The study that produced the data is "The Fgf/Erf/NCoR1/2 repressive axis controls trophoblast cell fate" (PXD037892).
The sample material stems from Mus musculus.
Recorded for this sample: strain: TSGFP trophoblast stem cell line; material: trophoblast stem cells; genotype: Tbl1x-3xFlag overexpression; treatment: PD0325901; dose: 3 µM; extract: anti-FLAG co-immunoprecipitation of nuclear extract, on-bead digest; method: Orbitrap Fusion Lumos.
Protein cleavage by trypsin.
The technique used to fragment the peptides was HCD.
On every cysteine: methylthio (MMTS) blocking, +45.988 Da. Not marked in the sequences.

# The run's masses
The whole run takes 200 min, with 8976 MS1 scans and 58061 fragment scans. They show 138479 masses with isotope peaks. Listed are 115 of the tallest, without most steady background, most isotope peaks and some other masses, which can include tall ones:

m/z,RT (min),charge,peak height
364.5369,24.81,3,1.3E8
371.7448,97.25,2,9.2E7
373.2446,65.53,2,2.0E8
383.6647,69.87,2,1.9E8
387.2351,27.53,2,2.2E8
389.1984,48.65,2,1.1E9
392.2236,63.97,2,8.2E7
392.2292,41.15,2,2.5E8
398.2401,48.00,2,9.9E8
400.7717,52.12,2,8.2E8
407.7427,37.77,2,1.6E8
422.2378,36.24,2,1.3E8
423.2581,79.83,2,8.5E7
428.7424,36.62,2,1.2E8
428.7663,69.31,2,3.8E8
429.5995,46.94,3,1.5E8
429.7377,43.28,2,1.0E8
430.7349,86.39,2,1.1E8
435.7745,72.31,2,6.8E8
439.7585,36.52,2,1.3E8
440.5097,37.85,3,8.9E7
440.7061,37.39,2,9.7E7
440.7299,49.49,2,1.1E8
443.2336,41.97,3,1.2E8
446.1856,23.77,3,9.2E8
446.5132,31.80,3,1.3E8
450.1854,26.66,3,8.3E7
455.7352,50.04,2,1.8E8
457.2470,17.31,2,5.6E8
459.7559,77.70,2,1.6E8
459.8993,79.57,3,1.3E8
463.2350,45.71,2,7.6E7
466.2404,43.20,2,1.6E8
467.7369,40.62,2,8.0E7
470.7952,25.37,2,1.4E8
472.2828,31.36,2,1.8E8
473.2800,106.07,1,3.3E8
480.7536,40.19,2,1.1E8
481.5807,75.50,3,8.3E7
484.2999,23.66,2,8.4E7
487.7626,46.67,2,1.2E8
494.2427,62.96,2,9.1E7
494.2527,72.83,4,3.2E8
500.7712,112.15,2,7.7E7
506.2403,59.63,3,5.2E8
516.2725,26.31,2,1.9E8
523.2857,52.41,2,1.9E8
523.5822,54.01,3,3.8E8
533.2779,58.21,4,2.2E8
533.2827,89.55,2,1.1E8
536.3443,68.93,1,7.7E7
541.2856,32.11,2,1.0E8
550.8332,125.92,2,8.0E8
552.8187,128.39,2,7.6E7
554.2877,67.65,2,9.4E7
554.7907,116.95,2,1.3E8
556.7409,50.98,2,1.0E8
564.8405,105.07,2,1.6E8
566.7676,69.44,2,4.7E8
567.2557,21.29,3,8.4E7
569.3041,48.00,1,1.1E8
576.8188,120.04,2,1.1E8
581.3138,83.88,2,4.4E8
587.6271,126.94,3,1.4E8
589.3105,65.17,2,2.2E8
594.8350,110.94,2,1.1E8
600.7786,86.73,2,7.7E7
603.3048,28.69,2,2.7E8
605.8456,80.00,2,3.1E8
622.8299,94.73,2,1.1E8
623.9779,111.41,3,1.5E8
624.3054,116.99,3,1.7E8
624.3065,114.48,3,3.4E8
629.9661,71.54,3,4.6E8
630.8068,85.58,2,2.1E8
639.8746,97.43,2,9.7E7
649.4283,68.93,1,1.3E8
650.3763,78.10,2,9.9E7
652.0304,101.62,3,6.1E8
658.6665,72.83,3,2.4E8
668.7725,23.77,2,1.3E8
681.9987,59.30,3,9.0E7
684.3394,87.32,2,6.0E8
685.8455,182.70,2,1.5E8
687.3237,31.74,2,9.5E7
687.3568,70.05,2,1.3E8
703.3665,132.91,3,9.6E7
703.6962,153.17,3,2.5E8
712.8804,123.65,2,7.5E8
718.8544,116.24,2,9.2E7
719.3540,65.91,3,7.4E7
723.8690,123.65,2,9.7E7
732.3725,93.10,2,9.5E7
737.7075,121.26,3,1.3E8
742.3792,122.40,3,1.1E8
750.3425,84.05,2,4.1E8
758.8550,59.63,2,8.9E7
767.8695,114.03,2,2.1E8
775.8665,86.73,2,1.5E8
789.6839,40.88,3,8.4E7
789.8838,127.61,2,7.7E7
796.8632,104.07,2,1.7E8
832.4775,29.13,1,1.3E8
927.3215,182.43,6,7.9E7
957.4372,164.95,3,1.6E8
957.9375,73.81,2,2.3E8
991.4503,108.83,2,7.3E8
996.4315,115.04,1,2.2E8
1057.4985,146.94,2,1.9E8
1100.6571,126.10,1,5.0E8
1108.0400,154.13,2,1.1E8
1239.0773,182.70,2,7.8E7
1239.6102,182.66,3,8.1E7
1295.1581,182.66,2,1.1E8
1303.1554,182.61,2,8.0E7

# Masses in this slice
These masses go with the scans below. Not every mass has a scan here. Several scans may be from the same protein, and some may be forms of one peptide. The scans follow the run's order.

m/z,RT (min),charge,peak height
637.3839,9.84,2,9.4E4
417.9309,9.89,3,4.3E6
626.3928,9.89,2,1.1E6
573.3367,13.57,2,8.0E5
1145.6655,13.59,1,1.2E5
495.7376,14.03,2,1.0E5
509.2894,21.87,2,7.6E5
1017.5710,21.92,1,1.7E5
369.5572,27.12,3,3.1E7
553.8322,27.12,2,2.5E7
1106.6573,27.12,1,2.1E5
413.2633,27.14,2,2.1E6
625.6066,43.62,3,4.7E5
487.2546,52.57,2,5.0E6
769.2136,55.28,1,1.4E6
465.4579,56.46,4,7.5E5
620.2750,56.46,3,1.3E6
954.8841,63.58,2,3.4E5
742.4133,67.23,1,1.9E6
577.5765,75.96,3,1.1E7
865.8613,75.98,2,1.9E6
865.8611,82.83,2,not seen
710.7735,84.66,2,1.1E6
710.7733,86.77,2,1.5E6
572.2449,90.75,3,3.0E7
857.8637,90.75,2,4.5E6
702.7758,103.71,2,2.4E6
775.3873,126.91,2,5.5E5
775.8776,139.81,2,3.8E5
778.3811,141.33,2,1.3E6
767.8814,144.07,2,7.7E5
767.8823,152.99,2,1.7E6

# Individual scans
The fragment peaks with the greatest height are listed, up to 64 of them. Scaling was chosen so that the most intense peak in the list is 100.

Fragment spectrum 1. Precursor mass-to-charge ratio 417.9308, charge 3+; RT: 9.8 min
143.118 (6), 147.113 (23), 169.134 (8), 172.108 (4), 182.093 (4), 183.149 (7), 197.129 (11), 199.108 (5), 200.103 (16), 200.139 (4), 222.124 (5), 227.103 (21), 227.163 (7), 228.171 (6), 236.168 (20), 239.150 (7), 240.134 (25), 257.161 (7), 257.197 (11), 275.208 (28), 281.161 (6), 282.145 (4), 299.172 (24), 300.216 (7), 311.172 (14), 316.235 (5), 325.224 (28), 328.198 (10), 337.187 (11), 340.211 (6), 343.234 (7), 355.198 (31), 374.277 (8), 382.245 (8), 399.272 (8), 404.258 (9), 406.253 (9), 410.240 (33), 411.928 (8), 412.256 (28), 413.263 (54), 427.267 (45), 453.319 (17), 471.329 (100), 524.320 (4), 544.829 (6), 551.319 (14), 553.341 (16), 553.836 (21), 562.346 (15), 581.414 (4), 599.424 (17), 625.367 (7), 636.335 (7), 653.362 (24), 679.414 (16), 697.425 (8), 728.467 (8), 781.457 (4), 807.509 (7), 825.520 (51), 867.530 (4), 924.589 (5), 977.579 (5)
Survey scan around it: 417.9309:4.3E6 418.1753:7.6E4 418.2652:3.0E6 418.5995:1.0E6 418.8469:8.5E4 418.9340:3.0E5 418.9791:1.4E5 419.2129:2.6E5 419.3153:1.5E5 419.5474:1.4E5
ID: KQAVPEKPVKK
ID confidence: 0.99
Next best: nothing close
Peaks accounted for: 471.33 y4; 413.26 y7++; 825.52 y7; 427.27 b4; 410.24 b4-NH3; 355.20 internal-PEK; 412.26 p-NH3+++; 275.21 y2; 325.22 internal-KPV; 240.13 b2-NH3; 299.17 internal-QAV; 653.36 b6; 147.11 y1; 553.84 y10-NH3++; 227.10 internal-PE; 236.17 y4++; 599.42 y5; 453.32 y4-H2O; 679.41 internal-PEKPVK; 553.34 b10++; 200.10 internal-QA; 562.35 y10++; 551.32 internal-PEKPV; 311.17 b3-NH3; 197.13 internal-VP; 337.19 internal-PEK-H2O; 257.20 y2-H2O; 328.20 b3; 404.26 y7-H2O++; 169.13 internal-VP-CO; 728.47 y6; 411.93 p-H2O+++; 399.27 a4; 374.28 y3; 636.34 b6-NH3; 300.22 y5++; 807.51 y7-H2O; 257.16 b2; 625.37 a6; 239.15 b2-H2O; 228.17 internal-VK; 544.83 b10-NH3++; 199.11 internal-PE-CO; 924.59 y8; 977.58 b9; 781.46 b7; 524.32 b5; 172.11 internal-QA-CO

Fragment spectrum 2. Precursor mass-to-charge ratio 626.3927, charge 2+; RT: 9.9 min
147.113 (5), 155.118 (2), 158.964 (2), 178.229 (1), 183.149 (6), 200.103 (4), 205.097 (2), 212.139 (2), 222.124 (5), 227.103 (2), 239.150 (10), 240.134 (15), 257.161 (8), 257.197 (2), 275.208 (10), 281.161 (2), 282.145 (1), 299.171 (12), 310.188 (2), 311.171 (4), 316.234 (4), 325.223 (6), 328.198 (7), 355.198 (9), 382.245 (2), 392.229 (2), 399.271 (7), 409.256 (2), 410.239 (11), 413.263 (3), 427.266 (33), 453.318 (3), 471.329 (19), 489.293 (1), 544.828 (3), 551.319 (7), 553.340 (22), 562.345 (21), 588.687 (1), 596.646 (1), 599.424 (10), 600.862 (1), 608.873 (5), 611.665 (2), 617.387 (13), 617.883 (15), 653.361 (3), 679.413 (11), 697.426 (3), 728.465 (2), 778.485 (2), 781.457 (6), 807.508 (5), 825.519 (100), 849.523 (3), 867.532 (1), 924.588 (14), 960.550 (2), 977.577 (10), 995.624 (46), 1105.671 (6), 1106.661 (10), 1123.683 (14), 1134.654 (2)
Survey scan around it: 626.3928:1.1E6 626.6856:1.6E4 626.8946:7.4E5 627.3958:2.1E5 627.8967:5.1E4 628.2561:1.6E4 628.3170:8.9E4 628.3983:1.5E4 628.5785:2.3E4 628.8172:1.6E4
Same neutral mass as scan 1, in a different charge state and at about the same time. Recurring here: that scan's y2, y4, y5, y6, y7, y7++, y8 and y10++.
ID: KQAVPEKPVKK
ID confidence: 0.99
Next best: nothing close
Peaks accounted for: 825.52 y7; 995.62 y9; 427.27 b4; 553.34 b10++; 562.35 y10++; 471.33 y4; 617.88 p-NH3++; 240.13 b2-NH3; 1123.68 y10; 924.59 y8; 617.39 p-H2O++; 299.17 internal-QAV; 679.41 internal-PEKPVK; 410.24 b4-NH3; 1106.66 y10-NH3; 977.58 b9; 599.42 y5; 239.15 b2-H2O; 275.21 y2; 355.20 internal-PEK; 257.16 b2; 399.27 a4; 328.20 b3; 551.32 internal-PEKPV; 1105.67 b10; 325.22 internal-KPV; 781.46 b7; 807.51 y7-H2O; 147.11 y1; 200.10 internal-QA; 311.17 b3-NH3; 653.36 b6; 413.26 y7++; 453.32 y4-H2O; 544.83 b10-NH3++; 728.47 y6; 409.26 b4-H2O; 227.10 internal-PE; 257.20 y2-H2O; 960.55 b9-NH3; 310.19 b3-H2O; 489.29 b9++

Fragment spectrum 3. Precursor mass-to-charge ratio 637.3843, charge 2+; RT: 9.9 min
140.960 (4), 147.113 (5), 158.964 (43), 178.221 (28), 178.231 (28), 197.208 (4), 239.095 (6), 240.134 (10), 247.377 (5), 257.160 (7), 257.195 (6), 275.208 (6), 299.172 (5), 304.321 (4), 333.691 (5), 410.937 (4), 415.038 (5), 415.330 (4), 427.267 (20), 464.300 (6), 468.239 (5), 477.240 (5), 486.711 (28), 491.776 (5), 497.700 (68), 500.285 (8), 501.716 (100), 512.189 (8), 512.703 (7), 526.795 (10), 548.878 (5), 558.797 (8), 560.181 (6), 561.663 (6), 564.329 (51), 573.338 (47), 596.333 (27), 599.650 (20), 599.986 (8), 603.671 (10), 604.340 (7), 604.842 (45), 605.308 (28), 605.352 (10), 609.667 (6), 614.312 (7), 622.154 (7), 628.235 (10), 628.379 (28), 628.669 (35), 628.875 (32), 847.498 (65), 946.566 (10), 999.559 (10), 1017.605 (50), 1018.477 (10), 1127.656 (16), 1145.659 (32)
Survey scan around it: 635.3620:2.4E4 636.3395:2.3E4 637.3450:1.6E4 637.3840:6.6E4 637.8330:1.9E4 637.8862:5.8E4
Relative to scan 2, the neutral mass is about 21.98 Da heavier. Shared peaks include scan 2's b2, b4, y1 and y2. Moved by the same mass, divided by the ion's charge: scan 2's b9 to 999.56, b9++ to 500.29, b10 to 1127.66, b10++ to 564.33, y7 to 847.50.
ID: KQAVPEKPVKK with a sodium ion in place of a proton (+21.982 Da) (unlocalised)
ID confidence: 0.90
Next best: nothing close
Peaks accounted for: 847.50 y7; 564.33 b10++; 1017.61 y9; 573.34 y10++; 628.88 p-NH3++; 1145.66 y10; 628.38 p-H2O++; 427.27 b4; 1127.66 b10; 999.56 b9; 240.13 b2-NH3; 946.57 y8; 500.29 b9++; 257.16 b2; 275.21 y2; 257.20 y2-H2O; 299.17 internal-QAV; 491.78 b9-NH3++; 147.11 y1

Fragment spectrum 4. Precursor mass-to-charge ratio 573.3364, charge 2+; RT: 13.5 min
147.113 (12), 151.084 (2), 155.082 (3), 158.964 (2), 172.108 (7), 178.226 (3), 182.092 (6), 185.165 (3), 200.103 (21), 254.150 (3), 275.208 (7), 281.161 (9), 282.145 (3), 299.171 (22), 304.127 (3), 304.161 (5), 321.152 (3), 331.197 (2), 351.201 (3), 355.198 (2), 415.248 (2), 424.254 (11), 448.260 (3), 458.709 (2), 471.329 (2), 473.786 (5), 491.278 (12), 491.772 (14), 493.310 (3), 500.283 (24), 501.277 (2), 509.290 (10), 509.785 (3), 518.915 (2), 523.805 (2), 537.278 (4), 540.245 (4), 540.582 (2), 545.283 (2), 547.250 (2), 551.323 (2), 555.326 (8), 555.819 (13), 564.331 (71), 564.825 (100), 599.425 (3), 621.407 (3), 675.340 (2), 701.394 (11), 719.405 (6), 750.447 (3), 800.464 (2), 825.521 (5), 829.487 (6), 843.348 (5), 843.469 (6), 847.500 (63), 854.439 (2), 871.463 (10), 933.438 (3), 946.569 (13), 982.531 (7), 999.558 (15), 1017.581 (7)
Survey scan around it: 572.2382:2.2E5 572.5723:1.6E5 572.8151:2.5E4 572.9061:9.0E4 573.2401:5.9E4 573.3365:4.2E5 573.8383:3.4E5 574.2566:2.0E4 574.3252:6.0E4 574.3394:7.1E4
Compared with scan 3, this peptide measures about 128.10 Da lighter. Recurring here: that scan's y1, y2, y7 and y8. Moved by the same mass, divided by the ion's charge: scan 3's b4 to 299.17 (b3 here), b9 to 871.46 (b8 here), b10 to 999.56 (b9 here), b10++ to 500.28 (b9++ here).
ID: QAVPEKPVKK with a sodium ion in place of a proton (+21.982 Da) (unlocalised)
ID confidence: 0.90
Next best: nothing close
Peaks accounted for: 564.83 p-NH3++; 564.33 p-H2O++; 847.50 y7; 500.28 b9++; 299.17 b3; 200.10 b2; 999.56 b9; 491.77 b9-NH3++; 946.57 y8; 491.28 b9-H2O++; 147.11 y1; 424.25 y7++; 701.39 internal-PE[Cation:Na]KPVK; 871.46 b8; 281.16 b3-H2O; 172.11 a2; 982.53 b9-NH3; 275.21 y2; 182.09 b2-H2O; 843.47 a8; 829.49 y7-H2O; 473.79 y8++; 282.15 b3-NH3; 599.43 y5; 750.45 y6; 547.25 b5; 854.44 b8-NH3; 471.33 y4; 415.25 y7-H2O++; 675.34 b6

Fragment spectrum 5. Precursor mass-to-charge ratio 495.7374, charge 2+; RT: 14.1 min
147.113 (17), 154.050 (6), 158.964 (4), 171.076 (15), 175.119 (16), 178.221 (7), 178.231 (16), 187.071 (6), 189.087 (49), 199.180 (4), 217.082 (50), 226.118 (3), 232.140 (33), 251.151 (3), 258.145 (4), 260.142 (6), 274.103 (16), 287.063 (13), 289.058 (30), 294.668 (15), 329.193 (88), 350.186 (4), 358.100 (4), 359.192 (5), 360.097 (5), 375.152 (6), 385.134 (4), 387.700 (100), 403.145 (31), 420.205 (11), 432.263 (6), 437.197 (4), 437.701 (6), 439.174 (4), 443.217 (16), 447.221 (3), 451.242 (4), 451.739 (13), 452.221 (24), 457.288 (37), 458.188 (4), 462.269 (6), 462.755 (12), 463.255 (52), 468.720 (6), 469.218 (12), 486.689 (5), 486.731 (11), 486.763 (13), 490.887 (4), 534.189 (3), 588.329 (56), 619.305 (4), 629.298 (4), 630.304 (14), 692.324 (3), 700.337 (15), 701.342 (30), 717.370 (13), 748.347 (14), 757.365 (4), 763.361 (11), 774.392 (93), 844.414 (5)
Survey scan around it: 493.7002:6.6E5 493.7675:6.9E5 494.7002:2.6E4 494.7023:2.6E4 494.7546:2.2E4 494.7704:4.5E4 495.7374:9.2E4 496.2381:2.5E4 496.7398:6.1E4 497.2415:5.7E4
ID: SEGEMKPGR
ID confidence: 0.99
Next best: nothing close
Peaks accounted for: 387.70 y7++; 774.39 y7; 329.19 y3; 588.33 y5; 217.08 b2; 189.09 a2; 457.29 y4; 232.14 y2; 403.15 b4; 452.22 y8++; 274.10 b3; 175.12 y1; 443.22 y8-H2O++; 294.67 y5++; 717.37 y6; 486.73 p-H2O++; 187.07 internal-EG; 260.14 internal-MK; 375.15 a4; 359.19 y6++; 757.37 y7-NH3; 385.13 b4-H2O; 350.19 y6-H2O++; 534.19 b5

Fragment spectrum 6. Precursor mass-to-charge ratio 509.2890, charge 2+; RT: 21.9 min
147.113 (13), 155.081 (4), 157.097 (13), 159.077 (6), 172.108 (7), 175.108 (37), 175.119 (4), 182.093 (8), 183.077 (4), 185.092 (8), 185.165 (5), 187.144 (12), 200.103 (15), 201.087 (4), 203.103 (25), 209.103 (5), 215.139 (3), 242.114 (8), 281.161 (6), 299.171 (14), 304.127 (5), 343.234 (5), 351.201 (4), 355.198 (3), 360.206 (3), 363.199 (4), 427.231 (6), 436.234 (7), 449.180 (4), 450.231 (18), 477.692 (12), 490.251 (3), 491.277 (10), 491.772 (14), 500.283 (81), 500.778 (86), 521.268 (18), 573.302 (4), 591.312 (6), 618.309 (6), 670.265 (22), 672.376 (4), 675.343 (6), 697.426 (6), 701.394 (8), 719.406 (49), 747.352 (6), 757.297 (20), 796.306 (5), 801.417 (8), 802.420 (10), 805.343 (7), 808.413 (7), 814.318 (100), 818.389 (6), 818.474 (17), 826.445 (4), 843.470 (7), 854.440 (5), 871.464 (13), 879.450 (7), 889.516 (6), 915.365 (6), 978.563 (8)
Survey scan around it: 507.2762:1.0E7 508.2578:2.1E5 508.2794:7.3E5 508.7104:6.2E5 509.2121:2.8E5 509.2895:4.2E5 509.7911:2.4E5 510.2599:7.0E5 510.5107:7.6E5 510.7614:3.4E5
Relative to scan 4, this peptide measures about 128.09 Da lighter. The peaks in common include that scan's b2, b3, b6, b8 and y1. Moved by the same mass, divided by the ion's charge: scan 4's b9++ to 436.23 (b8++ here), y4 to 343.23 (y3 here), y7 to 719.41 (y6 here), y7++ to 360.21 (y6++ here), y8 to 818.47 (y7 here).
ID: QAVPEKPVK plus a sodium ion in place of a proton (+21.982 Da), site not determined
ID confidence: 0.90
Next best: nothing close
Peaks accounted for: 500.78 p-NH3++; 500.28 p-H2O++; 719.41 y6; 818.47 y7; 200.10 b2; 299.17 b3; 871.46 b8; 147.11 y1; 701.39 y6-H2O; 182.09 b2-H2O; 843.47 a8; 172.11 a2; 436.23 b8++; 889.52 y8; 281.16 b3-H2O; 427.23 b8-H2O++; 675.34 b6; 854.44 b8-NH3; 343.23 y3; 351.20 y6-H2O++; 183.08 b2-NH3; 573.30 internal-PE[Cation:Na]KPV; 360.21 y6++

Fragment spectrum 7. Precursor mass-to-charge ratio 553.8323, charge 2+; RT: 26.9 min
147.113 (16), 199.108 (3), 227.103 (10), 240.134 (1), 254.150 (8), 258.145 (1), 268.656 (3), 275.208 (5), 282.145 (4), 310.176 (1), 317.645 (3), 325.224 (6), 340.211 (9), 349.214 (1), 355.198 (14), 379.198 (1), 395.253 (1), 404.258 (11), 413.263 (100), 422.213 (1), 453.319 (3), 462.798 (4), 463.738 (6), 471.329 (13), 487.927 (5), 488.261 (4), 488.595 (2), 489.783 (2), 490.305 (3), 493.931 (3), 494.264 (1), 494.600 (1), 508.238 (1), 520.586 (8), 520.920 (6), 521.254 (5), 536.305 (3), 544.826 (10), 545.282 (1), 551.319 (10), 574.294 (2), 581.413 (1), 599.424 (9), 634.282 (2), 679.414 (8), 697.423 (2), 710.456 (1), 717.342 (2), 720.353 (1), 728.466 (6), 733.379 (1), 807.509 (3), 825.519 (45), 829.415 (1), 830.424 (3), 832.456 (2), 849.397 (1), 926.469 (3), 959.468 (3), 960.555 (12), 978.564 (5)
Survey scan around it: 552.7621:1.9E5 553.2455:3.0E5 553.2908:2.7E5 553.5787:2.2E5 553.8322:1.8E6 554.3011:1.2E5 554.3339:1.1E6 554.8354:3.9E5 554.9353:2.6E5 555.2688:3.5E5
Compared with scan 4, this peptide measures about 39.01 Da lighter. Shared peaks include that scan's y1, y2, y4 and y5. Shifted by that mass: scan 4's b5 to 508.24, b8 to 832.46, b9 to 960.56.
ID: [Gln->pyro-Glu]-QAVPEKPVKK
ID confidence: 0.99
Next best: nothing close
Peaks accounted for: 413.26 y7++; 825.52 y7; 147.11 y1; 355.20 internal-PEK; 471.33 y4; 960.56 b9; 404.26 y7-H2O++; 227.10 internal-PE; 551.32 internal-PEKPV; 544.83 p-H2O++; 599.42 y5; 254.15 a3; 679.41 internal-PEKPVK; 728.47 y6; 325.22 internal-KPV; 275.21 y2; 462.80 y8++; 282.15 b3; 453.32 y4-H2O; 807.51 y7-H2O; 199.11 internal-PE-CO; 832.46 b8; 379.20 b4; 240.13 internal-EK-H2O; 508.24 b5; 258.15 internal-EK; 710.46 y6-H2O

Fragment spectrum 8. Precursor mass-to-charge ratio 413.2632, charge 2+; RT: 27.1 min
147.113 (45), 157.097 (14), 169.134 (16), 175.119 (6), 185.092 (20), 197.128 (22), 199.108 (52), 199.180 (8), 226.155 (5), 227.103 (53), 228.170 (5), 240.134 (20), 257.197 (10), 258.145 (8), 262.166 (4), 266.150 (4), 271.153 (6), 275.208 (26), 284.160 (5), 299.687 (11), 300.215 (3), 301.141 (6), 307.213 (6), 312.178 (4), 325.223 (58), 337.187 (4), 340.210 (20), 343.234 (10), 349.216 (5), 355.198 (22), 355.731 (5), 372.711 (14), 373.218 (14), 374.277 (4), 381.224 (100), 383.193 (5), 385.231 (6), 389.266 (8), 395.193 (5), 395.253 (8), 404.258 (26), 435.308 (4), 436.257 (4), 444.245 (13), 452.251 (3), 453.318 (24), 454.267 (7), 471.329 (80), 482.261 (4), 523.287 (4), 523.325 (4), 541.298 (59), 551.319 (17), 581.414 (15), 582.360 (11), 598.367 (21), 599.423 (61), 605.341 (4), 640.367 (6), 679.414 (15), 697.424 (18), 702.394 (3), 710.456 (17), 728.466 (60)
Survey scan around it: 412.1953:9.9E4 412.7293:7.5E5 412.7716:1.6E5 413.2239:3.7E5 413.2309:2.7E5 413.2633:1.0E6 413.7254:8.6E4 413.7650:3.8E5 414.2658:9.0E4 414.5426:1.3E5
Relative to scan 1, the neutral mass is about 426.26 Da lighter. The peaks in common include that scan's y1, y2, y3, y4, y5, y5++ and y6. Shifted by that mass, divided by the ion's charge: that scan's b6 to 227.10 (b2 here), b7 to 355.20 (b3 here), b9 to 551.32 (b5 here), b10++ to 340.21 (b6++ here).
ID: PEKPVKK
ID confidence: 0.99
Next best: nothing close
Peaks accounted for: 471.33 y4; 599.42 y5; 728.47 y6; 325.22 internal-KPV; 227.10 b2; 199.11 a2; 147.11 y1; 404.26 p-H2O++; 275.21 y2; 453.32 y4-H2O; 355.20 b3; 197.13 internal-PV; 240.13 internal-EK-H2O; 340.21 b6++; 551.32 b5; 710.46 y6-H2O; 169.13 internal-PV-CO; 679.41 b6; 257.20 y2-H2O; 258.15 internal-EK; 454.27 internal-EKPV; 228.17 internal-VK; 226.16 internal-KP; 355.73 y6-H2O++; 374.28 y3; 523.33 a5; 337.19 b3-H2O; 452.25 b4; 300.22 y5++

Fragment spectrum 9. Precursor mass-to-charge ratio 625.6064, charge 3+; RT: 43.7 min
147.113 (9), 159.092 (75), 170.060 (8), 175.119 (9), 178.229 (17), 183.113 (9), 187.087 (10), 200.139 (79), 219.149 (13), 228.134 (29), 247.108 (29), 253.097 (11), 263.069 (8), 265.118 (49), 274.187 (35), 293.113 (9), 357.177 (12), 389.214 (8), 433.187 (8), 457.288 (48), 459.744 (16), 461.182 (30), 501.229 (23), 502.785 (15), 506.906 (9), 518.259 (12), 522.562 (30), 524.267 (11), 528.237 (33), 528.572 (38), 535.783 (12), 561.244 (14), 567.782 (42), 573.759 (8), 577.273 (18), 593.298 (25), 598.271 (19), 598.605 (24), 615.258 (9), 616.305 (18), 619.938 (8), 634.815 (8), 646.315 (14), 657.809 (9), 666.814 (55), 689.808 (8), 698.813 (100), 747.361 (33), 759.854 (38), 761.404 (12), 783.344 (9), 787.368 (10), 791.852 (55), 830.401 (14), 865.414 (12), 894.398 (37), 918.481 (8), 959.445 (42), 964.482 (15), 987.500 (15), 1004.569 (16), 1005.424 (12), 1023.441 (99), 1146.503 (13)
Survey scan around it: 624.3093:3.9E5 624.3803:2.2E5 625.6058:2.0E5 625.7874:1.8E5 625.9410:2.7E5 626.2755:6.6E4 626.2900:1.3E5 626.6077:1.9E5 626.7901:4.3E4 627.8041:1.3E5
ID: EYWM[Oxidation]DSEGEM[Oxidation]KPGRK
ID confidence: 0.99
Next best: nothing close
Peaks accounted for: 698.81 y12++; 159.09 Imm-W; 666.81 y12-CH4SO++; 791.85 y13++; 265.12 a2; 457.29 y4; 567.78 y10++; 528.57 y13+++ M+1; 759.85 y13-CH4SO++; 528.24 y13+++; 461.18 b3-H2O; 459.74 y8++; 535.78 y10-CH4SO++; 524.27 y9++; 293.11 b2; 147.11 y1; 783.34 y13-NH3++; 918.48 y8; 689.81 y12-H2O++

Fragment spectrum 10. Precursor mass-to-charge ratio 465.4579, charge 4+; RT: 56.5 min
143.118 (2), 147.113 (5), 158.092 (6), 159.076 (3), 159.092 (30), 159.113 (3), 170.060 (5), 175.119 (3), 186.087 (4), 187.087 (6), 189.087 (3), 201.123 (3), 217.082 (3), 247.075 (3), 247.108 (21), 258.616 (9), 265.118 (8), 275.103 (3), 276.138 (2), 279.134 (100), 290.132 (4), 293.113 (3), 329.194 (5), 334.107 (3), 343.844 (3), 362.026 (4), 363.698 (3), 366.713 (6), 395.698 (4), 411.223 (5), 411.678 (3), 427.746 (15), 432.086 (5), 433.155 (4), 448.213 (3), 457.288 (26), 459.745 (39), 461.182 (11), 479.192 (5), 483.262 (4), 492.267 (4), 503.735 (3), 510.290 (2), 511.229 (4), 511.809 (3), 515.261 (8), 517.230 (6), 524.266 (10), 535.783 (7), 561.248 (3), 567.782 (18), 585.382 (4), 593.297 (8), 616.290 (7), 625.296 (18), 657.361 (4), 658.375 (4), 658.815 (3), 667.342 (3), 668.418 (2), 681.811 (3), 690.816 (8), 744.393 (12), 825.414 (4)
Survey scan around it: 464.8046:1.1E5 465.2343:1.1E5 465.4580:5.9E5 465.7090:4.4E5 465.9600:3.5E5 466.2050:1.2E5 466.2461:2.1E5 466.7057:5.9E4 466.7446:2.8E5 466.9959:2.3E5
Against scan 9, this peptide measures about 15.99 Da lighter. Recurring here: that scan's b2, y1, y4, y8++, y9++ and y10++. Moved by the same mass, divided by the ion's charge: scan 9's y12++ to 690.82.
ID: EYWMDSEGEM[Oxidation]KPGRK
ID confidence: 0.99
Next best: nothing close
Peaks accounted for: 459.75 y8++; 159.09 Imm-W; 457.29 y4; 567.78 y10++; 625.30 y11++; 427.75 y8-CH4SO++; 461.18 b3-H2O; 524.27 y9++; 690.82 y12++; 265.12 a2; 593.30 y11-CH4SO++; 515.26 y9-H2O++; 616.29 y11-H2O++; 535.78 y10-CH4SO++; 366.71 y6++; 479.19 b3; 147.11 y1; 585.38 y5; 492.27 y9-CH4SO++; 433.16 internal-WMD; 293.11 b2; 275.10 b2-H2O; 681.81 y12-H2O++; 217.08 internal-SE; 658.82 y12-CH4SO++; 334.11 internal-MDS; 247.08 internal-MD; 189.09 internal-SE-CO; 668.42 y6-CH4SO; 276.14 internal-M[Oxidation]K

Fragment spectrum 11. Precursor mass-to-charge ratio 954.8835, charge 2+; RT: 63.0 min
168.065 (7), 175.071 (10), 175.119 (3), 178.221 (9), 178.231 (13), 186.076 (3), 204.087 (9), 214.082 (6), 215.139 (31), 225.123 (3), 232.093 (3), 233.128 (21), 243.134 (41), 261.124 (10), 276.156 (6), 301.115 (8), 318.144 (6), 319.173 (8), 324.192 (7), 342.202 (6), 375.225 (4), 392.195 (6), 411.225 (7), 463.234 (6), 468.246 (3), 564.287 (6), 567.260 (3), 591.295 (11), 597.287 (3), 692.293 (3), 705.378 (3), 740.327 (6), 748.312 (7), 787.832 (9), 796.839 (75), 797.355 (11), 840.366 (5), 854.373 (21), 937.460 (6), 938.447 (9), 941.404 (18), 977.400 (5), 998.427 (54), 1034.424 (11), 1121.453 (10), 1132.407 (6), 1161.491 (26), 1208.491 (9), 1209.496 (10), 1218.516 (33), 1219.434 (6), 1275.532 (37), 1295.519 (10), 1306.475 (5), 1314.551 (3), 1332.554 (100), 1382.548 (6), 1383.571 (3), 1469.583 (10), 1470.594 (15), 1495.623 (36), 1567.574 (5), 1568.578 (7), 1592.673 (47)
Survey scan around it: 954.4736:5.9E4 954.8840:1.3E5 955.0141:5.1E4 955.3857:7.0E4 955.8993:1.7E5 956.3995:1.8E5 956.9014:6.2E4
ID: ELVSSSSSGSDS[Phospho]DSEVEK
ID confidence: 0.55
Next best: ELVSSSSSGS[Phospho]DSDSEVEK - 0.35; ELVSSSSSGSDSDS[Phospho]EVEK - 0.05
Peaks accounted for under the best match: 243.13 b2; 215.14 a2; 1470.59 y15-H3PO4 M+1; 1034.42 y10-H3PO4; 591.30 y5; 1295.52 y13-H3PO4; 1121.45 y11-H3PO4; 1469.58 y15-H3PO4; 1209.50 y12-H3PO4 M+1; 1208.49 y12-H3PO4; 1568.58 y15 M+1; 324.19 b3-H2O; 411.23 b4-H2O; 1132.41 y10; 276.16 y2; 1382.55 y14-H3PO4; 214.08 internal-SSG-H2O; 1219.43 y11; 342.20 b3; 1306.48 y12; 977.40 y9-H3PO4; 1567.57 y15; 375.23 y3; 232.09 internal-SSG; 225.12 b2-H2O

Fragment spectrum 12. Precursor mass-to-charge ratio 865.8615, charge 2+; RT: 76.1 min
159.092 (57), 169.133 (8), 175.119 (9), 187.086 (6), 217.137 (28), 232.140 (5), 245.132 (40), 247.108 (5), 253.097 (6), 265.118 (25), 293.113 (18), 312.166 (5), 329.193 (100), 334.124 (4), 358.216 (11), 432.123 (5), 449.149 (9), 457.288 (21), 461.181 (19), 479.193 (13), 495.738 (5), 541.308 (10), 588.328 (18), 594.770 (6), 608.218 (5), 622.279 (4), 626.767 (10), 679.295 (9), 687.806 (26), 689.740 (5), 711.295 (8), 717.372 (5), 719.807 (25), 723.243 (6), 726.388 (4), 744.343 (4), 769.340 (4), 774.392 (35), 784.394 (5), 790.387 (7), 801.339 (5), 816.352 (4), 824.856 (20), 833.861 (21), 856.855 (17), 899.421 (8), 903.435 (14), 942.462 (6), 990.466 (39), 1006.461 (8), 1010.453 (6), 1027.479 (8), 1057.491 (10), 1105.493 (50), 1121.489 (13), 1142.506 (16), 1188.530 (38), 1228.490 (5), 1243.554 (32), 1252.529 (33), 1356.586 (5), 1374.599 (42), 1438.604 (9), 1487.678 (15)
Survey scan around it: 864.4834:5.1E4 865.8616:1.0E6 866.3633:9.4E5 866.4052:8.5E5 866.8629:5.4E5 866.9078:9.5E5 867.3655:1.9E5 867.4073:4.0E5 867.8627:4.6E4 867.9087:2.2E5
Compared with scan 10, this peptide measures about 128.09 Da lighter. The peaks in common include that scan's b2 and b3. Shifted by that mass, divided by the ion's charge: that scan's y4 to 329.19 (y3 here), y5 to 457.29 (y4 here), y12++ to 626.77 (y11++ here).
ID: EYWM[Oxidation]DSEGEMKPGR
ID confidence: 0.99
Next best: nothing close
Peaks accounted for: 329.19 y3; 159.09 Imm-W; 1105.49 y10; 990.47 y9; 1188.53 y11-CH4SO; 774.39 y7; 1252.53 y11; 687.81 y12-CH4SO++; 719.81 y12++; 265.12 a2; 833.86 p-CH4SO++; 457.29 y4; 461.18 b3-H2O; 588.33 y5; 293.11 b2; 856.86 p-H2O++; 903.44 y8; 479.19 b3; 626.77 y11++; 1438.60 y12; 175.12 y1; 449.15 internal-WM[Oxidation]D; 711.30 y12-NH3++; 594.77 y11-CH4SO++; 723.24 b5-H2O; 717.37 y6; 312.17 y3-NH3; 495.74 y9++; 608.22 b4-H2O; 232.14 y2; 801.34 y13++; 769.34 y13-CH4SO++; 334.12 internal-WM[Oxidation]
Probably co-isolated: IMIMTDQDQDGSHIK, 2+, precursor 866.40. Ions: 245.13 b2; 358.22 b3; 541.31 y5; 784.39 y7; 899.42 y8; 1027.48 y9; 1142.51 y10; 1243.55 y11; 1374.60 y12; 1487.68 y13

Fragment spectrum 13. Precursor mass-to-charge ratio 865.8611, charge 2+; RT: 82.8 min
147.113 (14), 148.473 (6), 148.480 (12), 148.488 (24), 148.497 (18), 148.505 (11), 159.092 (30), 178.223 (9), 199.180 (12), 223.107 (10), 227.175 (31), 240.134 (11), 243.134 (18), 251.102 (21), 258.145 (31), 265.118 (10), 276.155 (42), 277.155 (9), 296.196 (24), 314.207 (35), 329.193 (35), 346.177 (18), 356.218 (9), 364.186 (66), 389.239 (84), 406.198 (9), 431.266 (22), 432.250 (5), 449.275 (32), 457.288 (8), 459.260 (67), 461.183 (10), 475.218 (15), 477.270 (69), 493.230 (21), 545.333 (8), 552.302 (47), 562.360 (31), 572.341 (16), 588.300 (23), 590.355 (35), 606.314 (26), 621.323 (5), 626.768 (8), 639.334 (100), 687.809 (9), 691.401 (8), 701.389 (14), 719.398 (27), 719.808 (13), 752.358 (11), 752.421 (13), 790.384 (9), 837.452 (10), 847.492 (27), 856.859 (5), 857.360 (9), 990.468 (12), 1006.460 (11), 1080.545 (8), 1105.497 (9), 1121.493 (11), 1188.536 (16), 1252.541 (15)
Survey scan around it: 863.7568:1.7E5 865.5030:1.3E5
The same precursor as scan 12, but 7 min later. A modification may sit on another residue here, which would move the fragments between the two sites. The peaks in common include scan 12's y3, y4, y11, y11++ and y12++.
ID: EYWMDSEGEM[Oxidation]KPGR
ID confidence: 0.65
Next best: EYWM[Oxidation]DSEGEMKPGR - 0.20
Peaks accounted for under the best match: 329.19 y3; 159.09 Imm-W; 1188.54 y11-CH4SO; 1252.54 y11; 719.81 y12++; 1121.49 y10; 1006.46 y9; 461.18 b3-H2O; 265.12 a2; 790.38 y7; 857.36 p-H2O++ M+1; 687.81 y12-CH4SO++; 626.77 y11++; 457.29 y4; 856.86 p-H2O++

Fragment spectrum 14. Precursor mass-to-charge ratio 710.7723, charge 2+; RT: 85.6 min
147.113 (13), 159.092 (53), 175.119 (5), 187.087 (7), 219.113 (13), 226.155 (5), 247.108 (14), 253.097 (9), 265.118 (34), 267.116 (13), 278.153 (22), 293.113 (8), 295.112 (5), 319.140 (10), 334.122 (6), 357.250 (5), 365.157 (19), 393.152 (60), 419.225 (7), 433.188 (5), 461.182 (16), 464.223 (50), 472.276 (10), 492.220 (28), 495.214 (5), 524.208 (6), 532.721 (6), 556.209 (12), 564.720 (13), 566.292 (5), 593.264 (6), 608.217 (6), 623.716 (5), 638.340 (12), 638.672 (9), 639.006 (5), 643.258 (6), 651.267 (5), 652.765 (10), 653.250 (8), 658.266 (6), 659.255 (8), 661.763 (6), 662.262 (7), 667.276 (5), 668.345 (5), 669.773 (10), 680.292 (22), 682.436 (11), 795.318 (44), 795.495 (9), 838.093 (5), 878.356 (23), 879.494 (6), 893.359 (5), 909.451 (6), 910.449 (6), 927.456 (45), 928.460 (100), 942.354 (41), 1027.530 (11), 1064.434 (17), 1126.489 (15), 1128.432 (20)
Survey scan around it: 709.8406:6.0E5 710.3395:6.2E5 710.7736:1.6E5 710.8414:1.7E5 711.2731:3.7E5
Relative to scan 12, this peptide measures about 310.18 Da lighter. The peaks in common include scan 12's b2. Shifted by that mass: scan 12's y4 to 147.11 (y1 here), y5 to 278.15 (y2 here), y8 to 593.26 (y5 here), y9 to 680.29 (y6 here), y10 to 795.32 (y7 here).
ID: EYWM[Oxidation]DSEGEMK
ID confidence: 0.99
Next best: nothing close
Peaks accounted for: 159.09 Imm-W; 795.32 y7; 942.35 y8; 265.12 a2; 878.36 y8-CH4SO; 680.29 y6; 278.15 y2; 1128.43 y9; 1064.43 y9-CH4SO; 461.18 b3-H2O; 564.72 y9++; 147.11 y1; 556.21 y9-NH3++; 293.11 b2; 593.26 y5; 608.22 b4-H2O; 532.72 y9-CH4SO++

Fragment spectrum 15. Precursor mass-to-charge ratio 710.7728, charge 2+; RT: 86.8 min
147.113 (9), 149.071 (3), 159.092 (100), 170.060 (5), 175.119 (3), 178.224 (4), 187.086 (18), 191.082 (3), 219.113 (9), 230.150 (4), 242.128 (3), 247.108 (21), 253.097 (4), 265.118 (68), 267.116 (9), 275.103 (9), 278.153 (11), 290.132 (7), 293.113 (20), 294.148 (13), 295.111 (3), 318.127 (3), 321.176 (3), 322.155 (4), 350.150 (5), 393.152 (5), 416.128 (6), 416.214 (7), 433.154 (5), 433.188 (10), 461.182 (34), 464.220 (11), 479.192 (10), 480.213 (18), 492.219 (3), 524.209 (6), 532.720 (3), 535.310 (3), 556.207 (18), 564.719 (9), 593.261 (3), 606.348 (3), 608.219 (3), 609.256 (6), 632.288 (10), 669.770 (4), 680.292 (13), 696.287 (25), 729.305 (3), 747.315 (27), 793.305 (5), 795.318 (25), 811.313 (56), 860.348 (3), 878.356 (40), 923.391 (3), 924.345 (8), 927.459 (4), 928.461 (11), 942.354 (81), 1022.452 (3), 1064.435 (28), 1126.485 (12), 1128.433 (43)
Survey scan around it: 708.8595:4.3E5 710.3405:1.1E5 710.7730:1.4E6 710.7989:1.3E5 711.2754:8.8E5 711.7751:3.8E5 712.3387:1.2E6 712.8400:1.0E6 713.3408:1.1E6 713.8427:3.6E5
Same precursor as scan 14. A modification may sit on another residue here, which would move the fragments between the two sites. Shared peaks include scan 14's b2, y1, y8, y9 and y9++.
ID: EYWMDSEGEM[Oxidation]K
ID confidence: 0.98
Next best: nothing close
Peaks accounted for: 159.09 Imm-W; 942.35 y8; 265.12 a2; 811.31 y7; 1128.43 y9; 878.36 y8-CH4SO; 461.18 b3-H2O; 1064.44 y9-CH4SO; 747.32 y7-CH4SO; 696.29 y6; 293.11 b2; 556.21 y9-NH3++; 480.21 y4; 294.15 y2; 632.29 y6-CH4SO; 479.19 b3; 564.72 y9++; 275.10 b2-H2O; 147.11 y1; 924.35 y8-H2O; 290.13 internal-WM-CO; 416.21 y4-CH4SO; 609.26 y5; 793.31 y7-H2O; 433.15 internal-WMD; 350.15 internal-YW; 322.16 internal-YW-CO; 230.15 y2-CH4SO; 532.72 y9-CH4SO++; 318.13 internal-WM

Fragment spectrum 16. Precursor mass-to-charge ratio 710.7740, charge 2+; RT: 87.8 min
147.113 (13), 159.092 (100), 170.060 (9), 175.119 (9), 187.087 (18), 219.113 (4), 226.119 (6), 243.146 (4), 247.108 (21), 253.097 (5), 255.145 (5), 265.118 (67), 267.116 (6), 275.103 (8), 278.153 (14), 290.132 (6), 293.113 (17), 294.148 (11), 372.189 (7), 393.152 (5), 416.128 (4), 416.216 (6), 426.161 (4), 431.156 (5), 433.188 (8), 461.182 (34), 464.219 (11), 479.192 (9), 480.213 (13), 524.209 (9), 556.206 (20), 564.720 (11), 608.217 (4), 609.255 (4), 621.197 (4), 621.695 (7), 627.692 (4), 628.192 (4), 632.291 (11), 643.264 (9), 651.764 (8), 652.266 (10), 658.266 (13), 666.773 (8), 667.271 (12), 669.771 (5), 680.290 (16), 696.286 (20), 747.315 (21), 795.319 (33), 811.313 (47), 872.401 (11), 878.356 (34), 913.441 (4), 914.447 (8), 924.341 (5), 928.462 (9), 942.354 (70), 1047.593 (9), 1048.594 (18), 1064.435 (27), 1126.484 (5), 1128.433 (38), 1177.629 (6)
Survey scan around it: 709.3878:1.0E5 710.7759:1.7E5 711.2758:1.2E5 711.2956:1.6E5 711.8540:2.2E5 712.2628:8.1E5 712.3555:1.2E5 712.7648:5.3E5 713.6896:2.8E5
Same precursor as scan 15. Recurring here: scan 15's y2, y4, y5, y6, y7, y8, y9 and y9++.
ID: EYWMDSEGEM[Oxidation]K
ID confidence: 0.95
Next best: nothing close
Peaks accounted for: 159.09 Imm-W; 942.35 y8; 265.12 a2; 811.31 y7; 1128.43 y9; 878.36 y8-CH4SO; 461.18 b3-H2O; 1064.44 y9-CH4SO; 747.32 y7-CH4SO; 696.29 y6; 556.21 y9-NH3++; 293.11 b2; 480.21 y4; 147.11 y1; 294.15 y2; 564.72 y9++; 632.29 y6-CH4SO; 479.19 b3; 275.10 b2-H2O; 416.22 y4-CH4SO; 924.34 y8-H2O; 609.26 y5

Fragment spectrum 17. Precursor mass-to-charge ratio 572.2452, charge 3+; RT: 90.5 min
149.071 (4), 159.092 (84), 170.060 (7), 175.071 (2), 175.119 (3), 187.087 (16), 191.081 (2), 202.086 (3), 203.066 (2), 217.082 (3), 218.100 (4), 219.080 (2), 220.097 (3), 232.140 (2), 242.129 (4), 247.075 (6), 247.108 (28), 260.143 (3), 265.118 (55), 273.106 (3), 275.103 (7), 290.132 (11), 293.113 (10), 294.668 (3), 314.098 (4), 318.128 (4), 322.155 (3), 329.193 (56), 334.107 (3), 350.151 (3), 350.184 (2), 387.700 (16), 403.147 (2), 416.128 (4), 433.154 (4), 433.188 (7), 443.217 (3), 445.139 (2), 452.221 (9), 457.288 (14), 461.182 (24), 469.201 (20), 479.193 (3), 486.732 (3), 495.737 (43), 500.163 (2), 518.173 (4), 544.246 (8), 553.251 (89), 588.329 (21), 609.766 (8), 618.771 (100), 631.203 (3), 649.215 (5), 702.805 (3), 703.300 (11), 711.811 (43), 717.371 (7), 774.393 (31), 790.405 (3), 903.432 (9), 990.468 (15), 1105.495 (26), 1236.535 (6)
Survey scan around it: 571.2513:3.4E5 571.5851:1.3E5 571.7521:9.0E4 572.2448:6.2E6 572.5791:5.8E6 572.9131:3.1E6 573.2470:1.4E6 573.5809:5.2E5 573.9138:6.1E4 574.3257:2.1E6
Compared with scan 12, the neutral mass is about 15.99 Da lighter. Recurring here: that scan's y4, y5, y6, y7, y8, y9, y9++ and y10. Moved by the same mass, divided by the ion's charge: scan 12's y11 to 1236.54, y11++ to 618.77, y12++ to 711.81.
ID: EYWMDSEGEMKPGR
ID confidence: 0.99
Next best: nothing close
Peaks accounted for: 618.77 y11++; 553.25 y10++; 159.09 Imm-W; 329.19 y3; 265.12 a2; 495.74 y9++; 711.81 y12++; 774.39 y7; 1105.50 y10; 461.18 b3-H2O; 588.33 y5; 387.70 y7++; 990.47 y9; 457.29 y4; 703.30 y12-NH3++; 290.13 internal-WM-CO; 293.11 b2; 903.43 y8; 452.22 y8++; 609.77 y11-H2O++; 544.25 y10-H2O++; 717.37 y6; 275.10 b2-H2O; 1236.54 y11; 247.08 internal-MD; 433.15 internal-WMD; 318.13 internal-WM; 175.12 y1; 322.16 internal-YW-CO; 260.14 internal-MK; 443.22 y8-H2O++; 217.08 internal-SE; 350.15 internal-YW; 294.67 y5++; 334.11 internal-MDS; 479.19 b3; 702.81 y12-H2O++; 486.73 y9-H2O++; 203.07 internal-DS; 232.14 y2; 219.08 internal-MD-CO; 403.15 internal-SEGE; 350.18 y6-H2O++; 175.07 internal-DS-CO

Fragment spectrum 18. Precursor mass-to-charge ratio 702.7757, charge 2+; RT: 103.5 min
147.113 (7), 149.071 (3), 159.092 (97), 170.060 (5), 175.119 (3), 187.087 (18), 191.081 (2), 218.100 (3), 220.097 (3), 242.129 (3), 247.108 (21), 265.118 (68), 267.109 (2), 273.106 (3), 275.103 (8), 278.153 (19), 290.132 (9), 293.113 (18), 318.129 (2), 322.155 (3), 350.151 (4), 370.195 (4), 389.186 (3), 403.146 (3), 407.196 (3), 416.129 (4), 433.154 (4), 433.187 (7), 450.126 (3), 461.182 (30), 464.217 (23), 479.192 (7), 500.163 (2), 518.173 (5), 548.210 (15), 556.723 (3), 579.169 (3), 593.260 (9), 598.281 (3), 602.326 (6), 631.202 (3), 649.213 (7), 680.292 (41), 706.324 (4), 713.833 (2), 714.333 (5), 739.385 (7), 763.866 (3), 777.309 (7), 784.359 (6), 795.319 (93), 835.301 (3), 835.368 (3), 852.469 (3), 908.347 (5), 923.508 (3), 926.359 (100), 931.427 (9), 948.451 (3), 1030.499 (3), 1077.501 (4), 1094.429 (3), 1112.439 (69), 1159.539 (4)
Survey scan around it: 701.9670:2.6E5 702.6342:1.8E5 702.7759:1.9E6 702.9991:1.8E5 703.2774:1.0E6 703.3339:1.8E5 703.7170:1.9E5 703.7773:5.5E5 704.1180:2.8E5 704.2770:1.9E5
Relative to scan 14, this peptide measures about 15.99 Da lighter. Shared peaks include scan 14's b2, y1, y2, y5, y6 and y7. Moved by the same mass, divided by the ion's charge: that scan's y8 to 926.36, y9 to 1112.44, y9++ to 556.72.
ID: EYWMDSEGEMK
ID confidence: 0.99
Next best: nothing close
Peaks accounted for: 926.36 y8; 159.09 Imm-W; 795.32 y7; 1112.44 y9; 265.12 a2; 680.29 y6; 461.18 b3-H2O; 464.22 y4; 278.15 y2; 293.11 b2; 548.21 y9-NH3++; 593.26 y5; 290.13 internal-WM-CO; 275.10 b2-H2O; 479.19 b3; 147.11 y1; 777.31 y7-H2O; 908.35 y8-H2O; 433.15 internal-WMD; 350.15 internal-YW; 1094.43 y9-H2O; 556.72 y9++; 407.20 y3; 389.19 y3-H2O; 322.16 internal-YW-CO; 403.15 internal-SEGE; 318.13 internal-WM

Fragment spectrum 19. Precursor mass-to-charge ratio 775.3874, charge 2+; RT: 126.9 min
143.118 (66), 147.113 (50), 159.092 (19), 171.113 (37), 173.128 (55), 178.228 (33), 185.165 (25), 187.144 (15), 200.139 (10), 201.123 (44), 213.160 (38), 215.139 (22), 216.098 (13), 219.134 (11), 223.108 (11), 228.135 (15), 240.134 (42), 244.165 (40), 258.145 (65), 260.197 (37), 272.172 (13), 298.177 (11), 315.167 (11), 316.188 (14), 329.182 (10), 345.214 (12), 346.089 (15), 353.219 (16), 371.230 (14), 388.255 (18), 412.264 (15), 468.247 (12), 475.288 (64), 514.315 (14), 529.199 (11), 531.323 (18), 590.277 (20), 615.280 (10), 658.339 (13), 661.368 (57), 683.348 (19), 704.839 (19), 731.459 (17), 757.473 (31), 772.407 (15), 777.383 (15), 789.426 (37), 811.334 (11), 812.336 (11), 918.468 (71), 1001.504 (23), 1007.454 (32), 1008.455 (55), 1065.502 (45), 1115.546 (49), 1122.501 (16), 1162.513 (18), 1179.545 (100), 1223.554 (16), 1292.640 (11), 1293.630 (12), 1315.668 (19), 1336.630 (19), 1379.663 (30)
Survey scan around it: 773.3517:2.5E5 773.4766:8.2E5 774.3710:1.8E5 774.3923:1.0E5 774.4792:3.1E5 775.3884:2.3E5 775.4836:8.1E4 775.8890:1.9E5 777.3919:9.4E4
ID: GISLNM[Oxidation]EQWSQLK
ID confidence: 0.99
Next best: nothing close
Peaks accounted for: 1179.55 y9; 918.47 y7; 143.12 a2; 258.15 b3; 475.29 y4; 661.37 y5; 173.13 internal-IS-CO; 147.11 y1; 1115.55 y9-CH4SO; 1065.50 y8; 201.12 internal-IS; 240.13 b3-H2O; 260.20 y2; 171.11 b2; 789.43 y6; 1379.66 y11; 1001.50 y8-CH4SO; 590.28 y9++; 159.09 Imm-W; 1315.67 y11-CH4SO; 388.26 y3; 1162.51 b10; 353.22 b4-H2O; 228.14 internal-LN; 371.23 b4; 216.10 internal-SQ; 468.25 b5-NH3; 315.17 internal-SLN; 1292.64 y10; 615.28 b6-NH3; 329.18 internal-SQL; 200.14 internal-LN-CO

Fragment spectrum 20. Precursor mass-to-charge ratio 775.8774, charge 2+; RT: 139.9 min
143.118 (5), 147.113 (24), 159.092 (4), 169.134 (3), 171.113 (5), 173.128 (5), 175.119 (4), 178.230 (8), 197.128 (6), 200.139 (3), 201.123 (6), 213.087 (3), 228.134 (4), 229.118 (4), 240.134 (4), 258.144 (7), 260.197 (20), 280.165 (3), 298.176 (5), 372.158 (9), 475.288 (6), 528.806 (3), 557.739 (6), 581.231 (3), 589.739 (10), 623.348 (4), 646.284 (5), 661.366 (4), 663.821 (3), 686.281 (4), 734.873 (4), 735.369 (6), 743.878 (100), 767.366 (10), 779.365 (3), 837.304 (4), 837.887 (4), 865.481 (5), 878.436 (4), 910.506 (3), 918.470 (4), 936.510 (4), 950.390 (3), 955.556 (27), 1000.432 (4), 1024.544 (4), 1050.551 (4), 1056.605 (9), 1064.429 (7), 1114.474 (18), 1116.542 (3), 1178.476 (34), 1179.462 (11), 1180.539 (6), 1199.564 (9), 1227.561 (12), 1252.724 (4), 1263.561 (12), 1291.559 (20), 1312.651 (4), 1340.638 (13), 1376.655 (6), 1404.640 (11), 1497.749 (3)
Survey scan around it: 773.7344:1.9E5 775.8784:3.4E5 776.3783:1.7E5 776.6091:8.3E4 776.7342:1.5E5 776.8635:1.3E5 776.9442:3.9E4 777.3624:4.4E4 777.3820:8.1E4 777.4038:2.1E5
Against scan 19, the neutral mass is about 0.98 Da heavier. Shared peaks include that scan's b2, b3, y1, y2, y4, y5 and y7. Moved by the same mass: that scan's y9 to 1180.54.
ID: GISLN[Deamidated]M[Oxidation]EQWSQLK
ID confidence: 0.95
Next best: nothing close
Peaks accounted for: 743.88 p-CH4SO++; 147.11 y1; 260.20 y2; 1291.56 b11; 1263.56 a11; 1227.56 b11-CH4SO; 1404.64 b12; 767.37 p-NH3++; 258.14 b3; 1376.66 a12; 1180.54 y9; 475.29 y4; 171.11 b2; 143.12 a2; 240.13 b3-H2O; 661.37 y5; 159.09 Imm-W; 918.47 y7

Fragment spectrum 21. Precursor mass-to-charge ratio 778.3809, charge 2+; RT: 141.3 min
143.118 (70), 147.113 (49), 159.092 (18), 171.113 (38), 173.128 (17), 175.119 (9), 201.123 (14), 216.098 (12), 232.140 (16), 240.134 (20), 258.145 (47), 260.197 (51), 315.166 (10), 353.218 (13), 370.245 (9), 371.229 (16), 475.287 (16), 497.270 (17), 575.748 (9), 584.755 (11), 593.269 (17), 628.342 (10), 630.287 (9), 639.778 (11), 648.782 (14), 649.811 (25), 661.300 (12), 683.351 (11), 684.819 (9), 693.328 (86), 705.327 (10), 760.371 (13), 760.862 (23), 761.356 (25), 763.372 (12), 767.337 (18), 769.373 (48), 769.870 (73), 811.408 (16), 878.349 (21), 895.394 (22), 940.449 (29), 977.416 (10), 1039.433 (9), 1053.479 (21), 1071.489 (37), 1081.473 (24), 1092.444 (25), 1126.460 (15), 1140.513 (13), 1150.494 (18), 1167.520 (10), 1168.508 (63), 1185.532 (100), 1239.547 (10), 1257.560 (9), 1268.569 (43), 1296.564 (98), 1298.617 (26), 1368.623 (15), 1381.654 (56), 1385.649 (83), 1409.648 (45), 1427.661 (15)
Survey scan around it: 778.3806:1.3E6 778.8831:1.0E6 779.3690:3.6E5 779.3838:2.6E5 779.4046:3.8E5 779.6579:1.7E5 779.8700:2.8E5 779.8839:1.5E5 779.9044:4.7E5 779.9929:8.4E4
Compared with scan 19, the neutral mass is about 5.99 Da heavier. Recurring here: scan 19's b2, b3, b4, y1, y2 and y4. Moved by the same mass, divided by the ion's charge: scan 19's b10 to 1168.51, y8 to 1071.49, y9 to 1185.53, y9++ to 593.27, y10 to 1298.62.
ID: GISLNMEQWSQLK, carrying a sodium ion in place of a proton (+21.982 Da) at an undetermined site
ID confidence: 0.90
Next best: nothing close
Peaks accounted for: 1185.53 y9; 1296.56 b11; 693.33 y11++; 1385.65 y11; 769.87 p-NH3++; 143.12 a2; 1168.51 b10; 1381.65 a12; 260.20 y2; 147.11 y1; 769.37 p-H2O++; 258.15 b3; 1409.65 b12; 1268.57 a11; 171.11 b2; 1071.49 y8; 940.45 y7; 1298.62 y10; 649.81 y10++; 1081.47 b9; 895.39 b8; 1053.48 y8-H2O; 240.13 b3-H2O; 1150.49 b10-H2O; 159.09 Imm-W; 767.34 b7; 593.27 y9++; 173.13 internal-IS-CO; 371.23 b4; 475.29 y4; 1368.62 y11-NH3; 201.12 internal-IS; 1140.51 a10; 353.22 b4-H2O; 216.10 internal-SQ; 584.76 y9-NH3++; 1167.52 y9-H2O; 315.17 internal-SLN; 684.82 y11-NH3++; 370.25 y3-H2O

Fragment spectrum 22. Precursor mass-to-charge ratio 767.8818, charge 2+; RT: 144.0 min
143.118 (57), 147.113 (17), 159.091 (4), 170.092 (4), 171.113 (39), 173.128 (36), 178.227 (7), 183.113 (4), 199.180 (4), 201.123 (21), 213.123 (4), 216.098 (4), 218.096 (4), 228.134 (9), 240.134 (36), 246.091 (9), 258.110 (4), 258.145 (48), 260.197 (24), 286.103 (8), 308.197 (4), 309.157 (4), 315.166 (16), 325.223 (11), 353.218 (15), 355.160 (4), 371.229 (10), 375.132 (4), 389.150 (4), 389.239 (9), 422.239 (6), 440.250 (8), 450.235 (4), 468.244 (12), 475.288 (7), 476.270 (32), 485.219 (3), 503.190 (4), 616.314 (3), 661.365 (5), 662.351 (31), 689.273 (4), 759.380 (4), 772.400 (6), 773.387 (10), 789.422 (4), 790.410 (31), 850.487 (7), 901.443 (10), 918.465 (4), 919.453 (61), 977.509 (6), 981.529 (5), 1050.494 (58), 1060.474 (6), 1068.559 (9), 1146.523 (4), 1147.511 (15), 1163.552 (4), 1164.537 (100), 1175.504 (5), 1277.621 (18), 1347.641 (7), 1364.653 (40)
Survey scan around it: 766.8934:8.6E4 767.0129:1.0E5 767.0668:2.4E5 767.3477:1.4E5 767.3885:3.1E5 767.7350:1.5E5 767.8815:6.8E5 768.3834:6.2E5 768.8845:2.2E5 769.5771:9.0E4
Relative to scan 20, this peptide measures about 15.99 Da lighter. The peaks in common include scan 20's b2, b3, y1 and y2. Moved by the same mass: scan 20's y9 to 1164.54.
ID: GISLNMEQWSQ[Deamidated]LK
ID confidence: 0.99
Next best: nothing close
Peaks accounted for: 1164.54 y9; 919.45 y7; 1050.49 y8; 143.12 a2; 258.15 b3; 1364.65 y11; 171.11 b2; 240.13 b3-H2O; 173.13 internal-IS-CO; 476.27 y4; 790.41 y6; 662.35 y5; 260.20 y2; 201.12 internal-IS; 1277.62 y10; 147.11 y1; 315.17 internal-SLN; 1147.51 y9-NH3; 353.22 b4-H2O; 468.24 b5-NH3; 371.23 b4; 773.39 y6-NH3; 901.44 y7-H2O; 389.24 y3; 228.13 internal-LN; 246.09 internal-NM; 772.40 y6-H2O; 503.19 internal-NMEQ; 183.11 internal-IS-H2O; 1146.52 b10; 218.10 internal-NM-CO; 375.13 internal-NME; 159.09 Imm-W; 389.15 internal-MEQ; 258.11 internal-EQ; 616.31 b6

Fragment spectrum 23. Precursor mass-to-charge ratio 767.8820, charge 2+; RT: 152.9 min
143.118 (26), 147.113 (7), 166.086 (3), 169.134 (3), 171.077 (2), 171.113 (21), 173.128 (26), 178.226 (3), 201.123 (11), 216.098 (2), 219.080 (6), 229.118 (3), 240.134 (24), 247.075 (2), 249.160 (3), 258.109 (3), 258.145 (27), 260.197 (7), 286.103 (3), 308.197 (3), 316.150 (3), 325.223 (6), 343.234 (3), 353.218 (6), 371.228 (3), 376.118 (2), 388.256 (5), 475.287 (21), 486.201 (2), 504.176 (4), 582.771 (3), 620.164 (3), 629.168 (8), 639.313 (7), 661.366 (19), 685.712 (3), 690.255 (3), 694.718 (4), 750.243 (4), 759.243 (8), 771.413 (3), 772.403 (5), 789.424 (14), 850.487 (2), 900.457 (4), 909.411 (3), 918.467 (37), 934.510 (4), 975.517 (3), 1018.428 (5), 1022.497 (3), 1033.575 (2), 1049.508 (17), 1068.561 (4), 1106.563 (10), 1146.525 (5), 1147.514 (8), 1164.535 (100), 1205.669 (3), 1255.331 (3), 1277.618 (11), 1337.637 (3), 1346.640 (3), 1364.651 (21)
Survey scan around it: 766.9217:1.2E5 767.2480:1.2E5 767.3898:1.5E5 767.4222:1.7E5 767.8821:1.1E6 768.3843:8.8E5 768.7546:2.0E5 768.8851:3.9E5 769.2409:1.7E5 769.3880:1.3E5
The same precursor as scan 22, but 9 min later. A modification may sit on another residue here, which would move the fragments between the two sites. Recurring here: that scan's b2, b3, b4, y1, y2, y9, y10 and y11.
ID: GISLN[Deamidated]MEQWSQLK
ID confidence: 0.99
Next best: nothing close
Peaks accounted for: 1164.54 y9; 918.47 y7; 258.15 b3; 173.13 internal-IS-CO; 143.12 a2; 240.13 b3-H2O; 1364.65 y11; 475.29 y4; 171.11 b2; 661.37 y5; 1049.51 y8; 789.42 y6; 1277.62 y10; 201.12 internal-IS; 1147.51 b10; 147.11 y1; 639.31 y10++; 260.20 y2; 353.22 b4-H2O; 219.08 internal-N[Deamidated]M-CO; 1146.53 y9-H2O; 772.40 y6-NH3; 388.26 y3; 900.46 y7-H2O; 504.18 internal-N[Deamidated]MEQ; 371.23 b4; 229.12 internal-LN[Deamidated]; 1346.64 y11-H2O; 582.77 y9++; 343.23 a4; 316.15 internal-SLN[Deamidated]; 258.11 internal-EQ; 771.41 y6-H2O; 216.10 internal-SQ; 247.08 internal-N[Deamidated]M; 376.12 internal-N[Deamidated]ME

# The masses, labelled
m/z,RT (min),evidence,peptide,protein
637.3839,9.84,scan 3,"KQAVPEKPVKK plus a sodium ion in place of a proton (+21.982 Da), site not determined",Sub1
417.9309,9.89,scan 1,KQAVPEKPVKK,Sub1
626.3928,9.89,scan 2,KQAVPEKPVKK,Sub1
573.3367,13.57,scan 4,"QAVPEKPVKK and a sodium ion in place of a proton (+21.982 Da), position not fixed by the fragments",Sub1
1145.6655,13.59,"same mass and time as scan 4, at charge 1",QAVPEKPVKK + a sodium ion in place of a proton (+21.982 Da) (site open),Sub1
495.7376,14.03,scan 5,SEGEMKPGR,Sub1
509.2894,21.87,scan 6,"QAVPEKPVK, carrying a sodium ion in place of a proton (+21.982 Da) at an undetermined site",Sub1
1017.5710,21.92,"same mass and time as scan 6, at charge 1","QAVPEKPVK, carrying a sodium ion in place of a proton (+21.982 Da) at an undetermined site",Sub1
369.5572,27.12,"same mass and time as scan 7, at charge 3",[Gln->pyro-Glu]-QAVPEKPVKK,Sub1
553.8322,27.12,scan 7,[Gln->pyro-Glu]-QAVPEKPVKK,Sub1
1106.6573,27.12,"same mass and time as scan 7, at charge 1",[Gln->pyro-Glu]-QAVPEKPVKK,Sub1
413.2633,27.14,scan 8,PEKPVKK,Sub1
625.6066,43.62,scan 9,EYWM[Oxidation]DSEGEM[Oxidation]KPGRK,Sub1
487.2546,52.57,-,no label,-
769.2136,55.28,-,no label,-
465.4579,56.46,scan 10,EYWMDSEGEM[Oxidation]KPGRK,Sub1
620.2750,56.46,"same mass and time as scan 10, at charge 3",EYWMDSEGEM[Oxidation]KPGRK,Sub1
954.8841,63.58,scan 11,ELVSSSSSGSDS[Phospho]DSEVEK (site uncertain),Sub1
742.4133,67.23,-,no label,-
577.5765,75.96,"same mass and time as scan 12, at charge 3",EYWM[Oxidation]DSEGEMKPGR,Sub1
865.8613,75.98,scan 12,EYWM[Oxidation]DSEGEMKPGR,Sub1
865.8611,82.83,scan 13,EYWMDSEGEM[Oxidation]KPGR (site uncertain),Sub1
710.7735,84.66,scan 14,EYWM[Oxidation]DSEGEMK,Sub1
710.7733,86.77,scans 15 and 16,EYWMDSEGEM[Oxidation]K,Sub1
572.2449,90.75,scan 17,EYWMDSEGEMKPGR,Sub1
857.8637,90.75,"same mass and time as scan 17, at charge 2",EYWMDSEGEMKPGR,Sub1
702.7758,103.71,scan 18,EYWMDSEGEMK,Sub1
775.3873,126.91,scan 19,GISLNM[Oxidation]EQWSQLK,Sub1
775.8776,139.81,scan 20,GISLN[Deamidated]M[Oxidation]EQWSQLK,Sub1
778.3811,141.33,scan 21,GISLNMEQWSQLK with a sodium ion in place of a proton (+21.982 Da) (unlocalised),Sub1
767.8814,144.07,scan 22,GISLNMEQWSQ[Deamidated]LK,Sub1
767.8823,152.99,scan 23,GISLN[Deamidated]MEQWSQLK,Sub1

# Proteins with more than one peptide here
- Scans 1, 2, 3, 4, 5, 6, 7, 8, 9, 10, 11, 12, 13, 14, 15, 16, 17, 18, 19, 20, 21, 22 and 23: 10 peptides of Activated RNA polymerase II transcriptional coactivator p15 (Sub1, P11031). These scans cover residues 6-23, 29-39 and 87-114 of its 127 residues.